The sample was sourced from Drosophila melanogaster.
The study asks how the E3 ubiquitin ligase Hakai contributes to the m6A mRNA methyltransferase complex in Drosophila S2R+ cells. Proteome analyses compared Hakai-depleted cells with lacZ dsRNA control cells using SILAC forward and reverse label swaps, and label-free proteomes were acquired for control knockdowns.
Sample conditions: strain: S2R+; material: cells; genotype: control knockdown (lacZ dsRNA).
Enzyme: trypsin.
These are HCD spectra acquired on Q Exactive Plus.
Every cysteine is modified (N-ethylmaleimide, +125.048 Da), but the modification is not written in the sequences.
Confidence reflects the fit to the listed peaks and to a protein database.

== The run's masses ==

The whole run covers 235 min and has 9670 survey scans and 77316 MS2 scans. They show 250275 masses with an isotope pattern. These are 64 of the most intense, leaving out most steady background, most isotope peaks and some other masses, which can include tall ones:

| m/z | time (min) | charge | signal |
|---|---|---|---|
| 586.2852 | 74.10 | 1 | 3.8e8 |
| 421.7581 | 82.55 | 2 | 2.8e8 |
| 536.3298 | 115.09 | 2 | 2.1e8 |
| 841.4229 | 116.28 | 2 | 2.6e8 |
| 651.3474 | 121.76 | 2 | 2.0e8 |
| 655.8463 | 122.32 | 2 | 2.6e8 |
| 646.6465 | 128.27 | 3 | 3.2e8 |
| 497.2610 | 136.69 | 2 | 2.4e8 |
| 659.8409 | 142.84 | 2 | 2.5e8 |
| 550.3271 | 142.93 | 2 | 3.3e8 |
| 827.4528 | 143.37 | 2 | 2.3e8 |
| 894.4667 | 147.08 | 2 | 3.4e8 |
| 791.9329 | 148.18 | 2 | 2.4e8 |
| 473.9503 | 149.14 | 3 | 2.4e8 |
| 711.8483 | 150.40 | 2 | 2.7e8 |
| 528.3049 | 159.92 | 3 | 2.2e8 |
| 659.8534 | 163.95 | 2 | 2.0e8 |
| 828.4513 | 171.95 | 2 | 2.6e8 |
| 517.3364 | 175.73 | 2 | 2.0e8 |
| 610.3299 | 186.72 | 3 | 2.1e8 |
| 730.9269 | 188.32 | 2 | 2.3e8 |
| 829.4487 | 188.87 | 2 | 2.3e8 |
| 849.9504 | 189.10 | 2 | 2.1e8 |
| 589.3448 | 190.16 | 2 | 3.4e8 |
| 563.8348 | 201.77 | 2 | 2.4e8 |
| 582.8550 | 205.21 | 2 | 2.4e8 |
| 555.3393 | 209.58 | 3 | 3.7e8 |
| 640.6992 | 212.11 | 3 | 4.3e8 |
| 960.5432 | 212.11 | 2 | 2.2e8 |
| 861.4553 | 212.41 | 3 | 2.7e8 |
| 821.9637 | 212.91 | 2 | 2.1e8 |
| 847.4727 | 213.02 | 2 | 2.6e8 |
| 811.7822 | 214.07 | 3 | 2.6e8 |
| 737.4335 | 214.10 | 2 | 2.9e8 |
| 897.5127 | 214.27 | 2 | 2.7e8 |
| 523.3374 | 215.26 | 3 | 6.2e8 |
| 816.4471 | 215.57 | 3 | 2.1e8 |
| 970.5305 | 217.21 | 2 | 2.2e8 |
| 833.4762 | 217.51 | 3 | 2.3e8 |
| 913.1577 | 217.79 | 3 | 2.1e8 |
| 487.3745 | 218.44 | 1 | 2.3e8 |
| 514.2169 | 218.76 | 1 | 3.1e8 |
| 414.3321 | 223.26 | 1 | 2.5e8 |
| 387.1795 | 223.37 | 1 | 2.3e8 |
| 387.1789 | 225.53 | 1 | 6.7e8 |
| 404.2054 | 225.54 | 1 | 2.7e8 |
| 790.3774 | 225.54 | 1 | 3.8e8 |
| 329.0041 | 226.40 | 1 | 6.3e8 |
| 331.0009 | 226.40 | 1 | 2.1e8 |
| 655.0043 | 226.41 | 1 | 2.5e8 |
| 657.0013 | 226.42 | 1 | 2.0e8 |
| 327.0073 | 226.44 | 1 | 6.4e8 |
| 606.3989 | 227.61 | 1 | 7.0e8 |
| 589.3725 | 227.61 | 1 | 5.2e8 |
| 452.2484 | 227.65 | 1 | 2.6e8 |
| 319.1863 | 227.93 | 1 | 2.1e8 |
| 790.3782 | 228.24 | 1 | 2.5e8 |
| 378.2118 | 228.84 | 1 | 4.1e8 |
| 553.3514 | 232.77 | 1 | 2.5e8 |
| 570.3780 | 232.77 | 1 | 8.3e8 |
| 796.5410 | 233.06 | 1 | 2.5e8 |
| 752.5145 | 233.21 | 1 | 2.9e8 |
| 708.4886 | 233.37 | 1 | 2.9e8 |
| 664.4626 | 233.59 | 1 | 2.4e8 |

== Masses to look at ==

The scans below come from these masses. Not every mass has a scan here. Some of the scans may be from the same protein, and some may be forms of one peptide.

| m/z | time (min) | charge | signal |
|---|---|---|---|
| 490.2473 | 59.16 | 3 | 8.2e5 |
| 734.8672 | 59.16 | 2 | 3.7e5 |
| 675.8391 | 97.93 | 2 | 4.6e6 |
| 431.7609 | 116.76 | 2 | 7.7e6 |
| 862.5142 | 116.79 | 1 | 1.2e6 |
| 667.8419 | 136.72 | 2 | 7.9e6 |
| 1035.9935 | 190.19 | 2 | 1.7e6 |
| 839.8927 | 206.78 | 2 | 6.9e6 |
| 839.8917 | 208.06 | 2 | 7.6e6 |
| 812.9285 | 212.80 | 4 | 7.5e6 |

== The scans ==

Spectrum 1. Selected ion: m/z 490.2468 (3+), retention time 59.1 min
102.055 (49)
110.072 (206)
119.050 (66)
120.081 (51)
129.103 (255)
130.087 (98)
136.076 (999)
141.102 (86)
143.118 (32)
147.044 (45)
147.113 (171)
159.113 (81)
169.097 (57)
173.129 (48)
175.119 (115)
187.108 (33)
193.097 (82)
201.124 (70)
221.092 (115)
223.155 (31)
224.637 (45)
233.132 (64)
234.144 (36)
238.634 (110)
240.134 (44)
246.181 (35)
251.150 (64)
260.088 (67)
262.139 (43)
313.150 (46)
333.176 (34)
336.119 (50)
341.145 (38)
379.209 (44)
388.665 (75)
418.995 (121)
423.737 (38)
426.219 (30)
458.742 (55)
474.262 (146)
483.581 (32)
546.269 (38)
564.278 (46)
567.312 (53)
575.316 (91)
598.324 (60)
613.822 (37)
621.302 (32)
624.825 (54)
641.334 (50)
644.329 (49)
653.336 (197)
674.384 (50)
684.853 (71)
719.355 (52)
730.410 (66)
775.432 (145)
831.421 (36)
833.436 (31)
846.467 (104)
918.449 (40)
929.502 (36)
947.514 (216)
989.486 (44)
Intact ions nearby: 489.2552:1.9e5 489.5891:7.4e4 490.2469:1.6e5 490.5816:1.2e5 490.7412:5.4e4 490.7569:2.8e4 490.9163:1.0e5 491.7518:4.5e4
Marked peaks: 147.11 y1 +K | 262.14 y2 +D | 333.18 y3 +A | 575.32 y5 +NK | 674.38 y6 +V | 775.43 y7 +T | 846.47 y8 +A | 423.74 y8 2+ | 947.51 y9 +T | 474.26 y9 2+ | 567.31 y11 2+ +SV | 624.83 y12 2+ +D | 653.34 y13 2+ +G | 221.09 b2 +YG | 336.12 b3 +D | 129.10 y1-H2O | 130.09 y1-NH3 | 929.50 y9-H2O | 644.33 y13-H2O 2+ | 193.10 a2 | 159.11 int SV-CO | 169.10 int SV-H2O | 173.13 int VT-CO | 187.11 int SV | 201.12 int VT | 260.09 int GDS | 136.08 immonium Y
Top hit: YGDSVTATVNKADK (99%)

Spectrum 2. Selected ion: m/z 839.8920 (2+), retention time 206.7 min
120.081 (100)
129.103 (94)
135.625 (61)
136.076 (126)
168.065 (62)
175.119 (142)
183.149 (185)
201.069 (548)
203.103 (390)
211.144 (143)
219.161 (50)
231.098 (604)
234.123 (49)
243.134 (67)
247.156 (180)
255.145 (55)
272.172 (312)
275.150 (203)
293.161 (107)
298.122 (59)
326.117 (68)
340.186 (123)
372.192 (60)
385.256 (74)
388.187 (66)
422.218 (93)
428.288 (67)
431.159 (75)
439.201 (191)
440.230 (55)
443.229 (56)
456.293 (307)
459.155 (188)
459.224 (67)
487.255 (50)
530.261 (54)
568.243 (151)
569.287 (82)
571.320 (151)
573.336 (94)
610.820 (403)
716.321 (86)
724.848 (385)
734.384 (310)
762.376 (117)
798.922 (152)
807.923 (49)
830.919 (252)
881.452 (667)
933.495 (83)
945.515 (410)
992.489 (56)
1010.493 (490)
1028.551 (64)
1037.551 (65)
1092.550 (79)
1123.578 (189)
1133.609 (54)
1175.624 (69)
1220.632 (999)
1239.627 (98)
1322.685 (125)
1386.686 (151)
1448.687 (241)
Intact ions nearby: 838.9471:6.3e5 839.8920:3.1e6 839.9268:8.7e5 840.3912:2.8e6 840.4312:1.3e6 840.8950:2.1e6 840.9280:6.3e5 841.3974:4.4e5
Marked peaks: 175.12 y1 +R | 272.17 y2 +P | 385.26 y3 +L | 456.29 y4 +A | 571.32 y5 +D | 734.38 y6 +Y | 881.45 y7 +F | 1010.49 y8 +E | 1123.58 y9 +L | 1220.63 y10 +P | 610.82 y10 2+ | 1448.69 y11 +C | 724.85 y11 2+ | 231.10 b2 +TE | 459.16 b3 +C | 255.15 y2-NH3 | 992.49 y8-H2O | 203.10 a2 | 431.16 a3 | 183.15 int PL-CO | 211.14 int PL | 243.13 int LE | 298.12 int CP-CO | 326.12 int CP | 340.19 int PLE | 439.20 int CPL | 487.26 int PLEF | 568.24 int ECPL | 120.08 immonium F | 136.08 immonium Y
Top hit: TECPLEFYDALPR (99%)

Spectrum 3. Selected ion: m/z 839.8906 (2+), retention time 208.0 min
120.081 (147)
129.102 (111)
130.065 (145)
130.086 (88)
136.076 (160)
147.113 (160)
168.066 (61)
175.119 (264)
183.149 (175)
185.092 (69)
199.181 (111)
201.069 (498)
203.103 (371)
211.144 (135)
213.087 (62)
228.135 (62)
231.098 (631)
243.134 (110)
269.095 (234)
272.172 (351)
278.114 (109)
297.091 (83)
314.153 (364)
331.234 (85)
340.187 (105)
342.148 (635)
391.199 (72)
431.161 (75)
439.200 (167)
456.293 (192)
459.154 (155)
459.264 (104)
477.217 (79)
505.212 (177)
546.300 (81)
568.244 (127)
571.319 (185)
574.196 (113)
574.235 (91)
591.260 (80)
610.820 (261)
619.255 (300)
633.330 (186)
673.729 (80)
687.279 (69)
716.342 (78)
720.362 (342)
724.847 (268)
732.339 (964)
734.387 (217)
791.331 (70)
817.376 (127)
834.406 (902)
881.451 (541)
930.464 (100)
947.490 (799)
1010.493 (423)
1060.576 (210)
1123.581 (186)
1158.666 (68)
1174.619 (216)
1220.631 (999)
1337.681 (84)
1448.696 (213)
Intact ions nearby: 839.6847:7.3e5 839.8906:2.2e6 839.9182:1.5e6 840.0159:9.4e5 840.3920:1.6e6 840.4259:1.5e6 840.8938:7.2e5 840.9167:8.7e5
The same precursor as scan 2. Shared peaks include scan 2's y6, y7, y8, y9, y10, y10 2+, y11 and y11 2+.
Marked peaks: 175.12 y1 +R | 272.17 y2 +P | 456.29 y4 +AL | 571.32 y5 +D | 734.39 y6 +Y | 881.45 y7 +F | 1010.49 y8 +E | 1123.58 y9 +L | 1220.63 y10 +P | 610.82 y10 2+ | 1448.70 y11 +C | 724.85 y11 2+ | 231.10 b2 +TE | 459.15 b3 +C | 213.09 b2-H2O | 203.10 a2 | 431.16 a3 | 340.19 int PLE | 439.20 int CPL | 568.24 int ECPL | 120.08 immonium F | 136.08 immonium Y
Top hit: TECPLEFYDALPR (99%)
Further peaks fit a co-eluting peptide: CIYNLLNSSSNAVR/2 at m/z 839.92, with 342.15 b2 | 459.26 y4 | 505.21 b3 | 546.30 y5 | 619.26 b4 | 633.33 y6 | 720.36 y7 | 732.34 b5 | 834.41 y8 | 947.49 y9 | 1060.58 y10 | 1174.62 y11 | 1337.68 y12

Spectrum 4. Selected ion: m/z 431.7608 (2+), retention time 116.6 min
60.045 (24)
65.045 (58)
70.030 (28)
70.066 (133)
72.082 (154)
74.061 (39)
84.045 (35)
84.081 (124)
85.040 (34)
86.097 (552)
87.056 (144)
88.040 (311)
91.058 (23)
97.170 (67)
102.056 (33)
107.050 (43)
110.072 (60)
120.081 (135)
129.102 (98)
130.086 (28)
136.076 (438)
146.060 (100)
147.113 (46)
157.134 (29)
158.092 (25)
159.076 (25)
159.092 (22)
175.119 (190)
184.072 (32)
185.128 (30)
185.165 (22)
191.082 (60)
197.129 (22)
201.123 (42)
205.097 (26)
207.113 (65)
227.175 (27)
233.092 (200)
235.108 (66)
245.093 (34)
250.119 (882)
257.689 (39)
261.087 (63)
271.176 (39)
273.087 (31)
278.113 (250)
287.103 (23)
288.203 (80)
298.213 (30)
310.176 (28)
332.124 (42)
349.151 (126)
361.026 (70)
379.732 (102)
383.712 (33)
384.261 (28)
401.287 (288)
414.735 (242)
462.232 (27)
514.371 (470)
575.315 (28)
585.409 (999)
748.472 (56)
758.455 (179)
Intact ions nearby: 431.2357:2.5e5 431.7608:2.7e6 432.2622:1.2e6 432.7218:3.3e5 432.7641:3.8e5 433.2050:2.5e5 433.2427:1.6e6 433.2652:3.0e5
Marked peaks: 175.12 y1 +R | 288.20 y2 +L | 401.29 y3 +L | 514.37 y4 +I | 257.69 y4 2+ | 585.41 y5 +A | 748.47 y6 +Y | 278.11 b2 +NY | 349.15 b3 +A | 462.23 b4 +I | 575.32 b5 +L | 158.09 y1-NH3 | 271.18 y2-NH3 | 384.26 y3-NH3 | 261.09 b2-NH3 | 332.12 b3-NH3 | 87.06 a1 | 250.12 a2 | 157.13 int AI-CO | 185.13 int AI | 207.11 int YA-CO | 227.18 int IL | 235.11 int YA | 298.21 int AIL | 86.10 immonium L/I | 136.08 immonium Y
Top hit: NYAILLR (99%)

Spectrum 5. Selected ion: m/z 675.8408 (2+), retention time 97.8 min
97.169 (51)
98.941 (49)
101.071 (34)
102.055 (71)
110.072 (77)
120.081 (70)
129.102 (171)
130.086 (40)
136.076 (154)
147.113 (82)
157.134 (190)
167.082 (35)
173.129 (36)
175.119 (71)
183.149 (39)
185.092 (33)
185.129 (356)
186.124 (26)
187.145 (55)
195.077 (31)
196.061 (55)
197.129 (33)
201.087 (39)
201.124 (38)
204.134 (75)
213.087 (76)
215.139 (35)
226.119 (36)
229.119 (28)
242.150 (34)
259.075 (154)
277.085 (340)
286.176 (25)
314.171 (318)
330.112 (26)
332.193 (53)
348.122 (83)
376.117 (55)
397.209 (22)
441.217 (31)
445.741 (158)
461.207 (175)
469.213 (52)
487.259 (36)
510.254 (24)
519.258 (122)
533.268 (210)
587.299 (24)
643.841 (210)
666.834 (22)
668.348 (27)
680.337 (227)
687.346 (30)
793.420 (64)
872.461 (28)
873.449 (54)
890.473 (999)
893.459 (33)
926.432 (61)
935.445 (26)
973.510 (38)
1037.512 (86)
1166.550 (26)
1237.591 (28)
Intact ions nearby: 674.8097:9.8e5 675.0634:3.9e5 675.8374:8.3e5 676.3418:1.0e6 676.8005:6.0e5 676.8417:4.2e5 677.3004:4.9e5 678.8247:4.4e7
Marked peaks: 147.11 y1 +K | 204.13 y2 +G | 332.19 y3 +Q | 533.27 y5 +SN | 680.34 y6 +F | 793.42 y7 +L | 890.47 y8 +P | 445.74 y8 2+ | 1037.51 y9 +M[Oxidation] | 519.26 y9 2+ | 1166.55 y10 +E | 1237.59 y11 +A | 185.13 b2 +LA | 314.17 b3 +E | 461.21 b4 +M[Oxidation] | 129.10 y1-H2O | 130.09 y1-NH3 | 186.12 y2-H2O | 872.46 y8-H2O | 873.45 y8-NH3 | 973.51 y9-CH4SO | 487.26 y9-CH4SO 2+ | 510.25 y9-H2O 2+ | 397.21 b4-CH4SO | 157.13 a2 | 286.18 a3 | 643.84 parent-CH4SO 2+ | 666.83 parent-H2O 2+ | 201.09 int AE | 259.08 int EM[Oxidation]-H2O | 277.09 int EM[Oxidation] | 330.11 int AEM[Oxidation]-H2O | 348.12 int AEM[Oxidation] | 687.35 int PLFSNQ | 101.07 immonium Q | 102.06 immonium E | 120.08 immonium F
Top hit: LAEM[Oxidation]PLFSNQGK (99%)

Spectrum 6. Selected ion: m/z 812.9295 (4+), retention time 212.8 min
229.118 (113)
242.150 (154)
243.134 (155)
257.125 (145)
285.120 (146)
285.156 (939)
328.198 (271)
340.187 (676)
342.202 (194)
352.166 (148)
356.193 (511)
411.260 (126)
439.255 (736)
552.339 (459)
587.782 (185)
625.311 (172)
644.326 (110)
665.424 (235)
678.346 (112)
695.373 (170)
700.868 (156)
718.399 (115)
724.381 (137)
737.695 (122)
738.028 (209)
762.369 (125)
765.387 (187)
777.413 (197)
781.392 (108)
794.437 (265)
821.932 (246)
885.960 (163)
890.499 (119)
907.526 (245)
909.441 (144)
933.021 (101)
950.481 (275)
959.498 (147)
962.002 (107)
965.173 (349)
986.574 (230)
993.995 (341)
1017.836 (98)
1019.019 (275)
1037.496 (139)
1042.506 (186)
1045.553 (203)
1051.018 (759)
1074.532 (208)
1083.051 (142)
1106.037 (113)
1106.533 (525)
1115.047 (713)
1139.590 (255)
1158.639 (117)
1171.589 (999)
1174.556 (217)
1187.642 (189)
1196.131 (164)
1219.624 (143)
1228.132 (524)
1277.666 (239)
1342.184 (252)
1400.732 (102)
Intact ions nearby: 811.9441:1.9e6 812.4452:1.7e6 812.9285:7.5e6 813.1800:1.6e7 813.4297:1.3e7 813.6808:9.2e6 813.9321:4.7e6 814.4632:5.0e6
Marked peaks: 625.31 y5 | 762.37 y6 +H | 909.44 y7 +F | 1037.50 y8 +Q | 1174.56 y9 +H | 587.78 y9 2+ | 644.33 y10 2+ +L | 1400.73 y11 +L | 700.87 y11 2+ | 765.39 y12 2+ +E | 821.93 y13 2+ +L | 885.96 y14 2+ +Q | 950.48 y15 2+ +E | 994.00 y16 2+ +S | 1051.02 y17 2+ +N | 1115.05 y18 2+ +Q | 1171.59 y19 2+ +I | 781.39 y19 3+ | 1228.13 y20 2+ +I | 1277.67 y21 2+ +V | 1342.18 y22 2+ +E | 965.17 y24 3+ +PL | 285.16 b3 +VAN | 356.19 b4 +A | 695.37 b7 +PLE | 794.44 b8 +V | 907.53 b9 +I | 962.00 y16-CH4SO 2+ | 1019.02 y17-CH4SO 2+ | 1042.51 y17-NH3 2+ | 1083.05 y18-CH4SO 2+ | 1106.04 y18-H2O 2+ | 1106.53 y18-NH3 2+ | 1139.59 y19-CH4SO 2+ | 1196.13 y20-CH4SO 2+ | 1219.62 y20-NH3 2+ | 678.35 b7-NH3 | 777.41 b8-NH3 | 890.50 b9-NH3 | 328.20 a4 | 229.12 int EV | 242.15 int IQ | 243.13 int LE | 257.13 int ANA | 340.19 int PLE | 342.20 int LEV | 439.26 int PLEV | 552.34 int PLEVI | 665.42 int PLEVII
Top hit: VANAPLEVIIQNSEQLELLHQFHGM[Oxidation]VFR (99%)
Further peaks fit a co-eluting peptide: FGFLLNNVSEIIEK/2 at m/z 811.94, with 352.17 b3 | 718.40 y6 | 1045.55 y9 | 1158.64 y10

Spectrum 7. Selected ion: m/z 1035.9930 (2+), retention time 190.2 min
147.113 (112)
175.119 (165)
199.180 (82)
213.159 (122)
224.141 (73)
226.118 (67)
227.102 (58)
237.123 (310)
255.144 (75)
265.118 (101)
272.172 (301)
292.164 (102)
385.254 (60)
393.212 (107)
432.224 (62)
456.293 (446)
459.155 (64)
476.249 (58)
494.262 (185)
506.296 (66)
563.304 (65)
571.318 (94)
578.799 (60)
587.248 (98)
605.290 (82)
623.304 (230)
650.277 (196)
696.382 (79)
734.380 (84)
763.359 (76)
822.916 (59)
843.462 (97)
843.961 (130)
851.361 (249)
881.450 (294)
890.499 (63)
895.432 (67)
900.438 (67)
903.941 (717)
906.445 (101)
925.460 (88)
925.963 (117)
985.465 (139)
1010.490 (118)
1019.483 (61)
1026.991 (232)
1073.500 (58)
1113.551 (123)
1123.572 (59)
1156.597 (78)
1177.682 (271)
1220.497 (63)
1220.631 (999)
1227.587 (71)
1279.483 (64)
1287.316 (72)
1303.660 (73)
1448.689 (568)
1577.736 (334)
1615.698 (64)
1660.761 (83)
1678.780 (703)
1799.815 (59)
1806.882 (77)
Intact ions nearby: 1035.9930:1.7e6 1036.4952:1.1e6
Against scan 2, this peptide measures about 392.20 Da heavier. Recurring here: that scan's y4, y5, y6, y7, y8, y9, y10 and y11. Moved by the same mass: scan 2's b2 to 623.30 (b5 here), b3 to 851.36 (b6 here).
Marked peaks: 175.12 y1 +R | 272.17 y2 +P | 385.25 y3 +L | 456.29 y4 +A | 571.32 y5 +D | 734.38 y6 +Y | 881.45 y7 +F | 1010.49 y8 +E | 1123.57 y9 +L | 1220.63 y10 +P | 1448.69 y11 +C | 1577.74 y12 +E | 1678.78 y13 +T | 1806.88 y14 +K | 903.94 y14 2+ | 985.47 y15 2+ +Y | 265.12 b2 +TY | 393.21 b3 +K | 494.26 b4 +T | 623.30 b5 +E | 851.36 b6 +C | 1615.70 b12 | 1799.82 b14 +AL | 255.14 y2-NH3 | 1660.76 y13-H2O | 895.43 y14-NH3 2+ | 476.25 b4-H2O | 605.29 b5-H2O | 237.12 a2 | 1026.99 parent-H2O 2+ | 292.16 int YK | 459.16 int TEC | 587.25 int KTEC
Top hit: TYKTECPLEFYDALPR (99%)

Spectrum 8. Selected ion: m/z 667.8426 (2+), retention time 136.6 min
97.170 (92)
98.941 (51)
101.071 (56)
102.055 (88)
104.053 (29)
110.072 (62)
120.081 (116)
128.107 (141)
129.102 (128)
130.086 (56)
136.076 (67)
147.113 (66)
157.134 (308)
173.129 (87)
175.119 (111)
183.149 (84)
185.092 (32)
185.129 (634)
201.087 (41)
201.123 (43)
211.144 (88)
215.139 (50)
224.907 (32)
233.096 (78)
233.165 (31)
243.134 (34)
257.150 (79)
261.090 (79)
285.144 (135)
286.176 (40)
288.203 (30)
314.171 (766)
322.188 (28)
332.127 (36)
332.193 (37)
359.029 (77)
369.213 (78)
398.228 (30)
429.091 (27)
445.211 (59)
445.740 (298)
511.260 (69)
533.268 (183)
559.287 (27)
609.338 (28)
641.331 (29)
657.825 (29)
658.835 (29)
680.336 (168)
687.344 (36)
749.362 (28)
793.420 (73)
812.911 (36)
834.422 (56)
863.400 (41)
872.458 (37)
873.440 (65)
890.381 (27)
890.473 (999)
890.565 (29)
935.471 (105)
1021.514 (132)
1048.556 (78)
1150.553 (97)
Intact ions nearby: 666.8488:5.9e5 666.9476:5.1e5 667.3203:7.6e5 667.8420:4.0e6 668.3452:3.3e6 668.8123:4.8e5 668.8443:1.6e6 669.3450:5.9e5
Relative to scan 5, this peptide measures about 16.00 Da lighter. Shared peaks include scan 5's b3, y1, y3, y5, y6, y7, y8 and y8 2+. Shifted by that mass, divided by the ion's charge: scan 5's b4 to 445.21, y9 to 1021.51, y9 2+ to 511.26, y10 to 1150.55.
Marked peaks: 147.11 y1 +K | 332.19 y3 +QG | 533.27 y5 +SN | 680.34 y6 +F | 793.42 y7 +L | 890.47 y8 +P | 445.74 y8 2+ | 1021.51 y9 +M | 511.26 y9 2+ | 1150.55 y10 +E | 185.13 b2 +LA | 314.17 b3 +E | 445.21 b4 +M | 129.10 y1-H2O | 130.09 y1-NH3 | 872.46 y8-H2O | 873.44 y8-NH3 | 157.13 a2 | 286.18 a3 | 658.84 parent-H2O 2+ | 183.15 int PL-CO | 201.09 int AE | 211.14 int PL | 233.10 int EM-CO | 261.09 int EM | 332.13 int AEM | 559.29 int PLFSN | 687.34 int PLFSNQ | 101.07 immonium Q | 102.06 immonium E | 104.05 immonium M | 120.08 immonium F
Top hit: LAEMPLFSNQGK (99%)

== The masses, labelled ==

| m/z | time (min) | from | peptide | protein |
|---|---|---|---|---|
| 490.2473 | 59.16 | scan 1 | YGDSVTATVNKADK | Dcr-2 |
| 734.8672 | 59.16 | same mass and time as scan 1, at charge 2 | YGDSVTATVNKADK | Dcr-2 |
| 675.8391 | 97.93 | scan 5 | LAEM[Oxidation]PLFSNQGK | Dcr-2 |
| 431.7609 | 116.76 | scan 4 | NYAILLR | Dcr-2 |
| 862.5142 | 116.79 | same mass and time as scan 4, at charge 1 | NYAILLR | Dcr-2 |
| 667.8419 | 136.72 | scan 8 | LAEMPLFSNQGK | Dcr-2 |
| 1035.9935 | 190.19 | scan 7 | TYKTECPLEFYDALPR | Dcr-2 |
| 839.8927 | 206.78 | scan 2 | TECPLEFYDALPR | Dcr-2 |
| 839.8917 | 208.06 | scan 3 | TECPLEFYDALPR | Dcr-2 |
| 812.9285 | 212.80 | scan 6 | VANAPLEVIIQNSEQLELLHQFHGM[Oxidation]VFR | Dcr-2 |

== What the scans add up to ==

- Scans 1, 2, 3, 4, 5, 6, 7 and 8: 6 peptides of Endoribonuclease Dcr-2 (Dcr-2, A1ZAW0). These scans cover residues 686-699, 704-719, 753-759, 765-776 and 781-808 of its 1722 residues.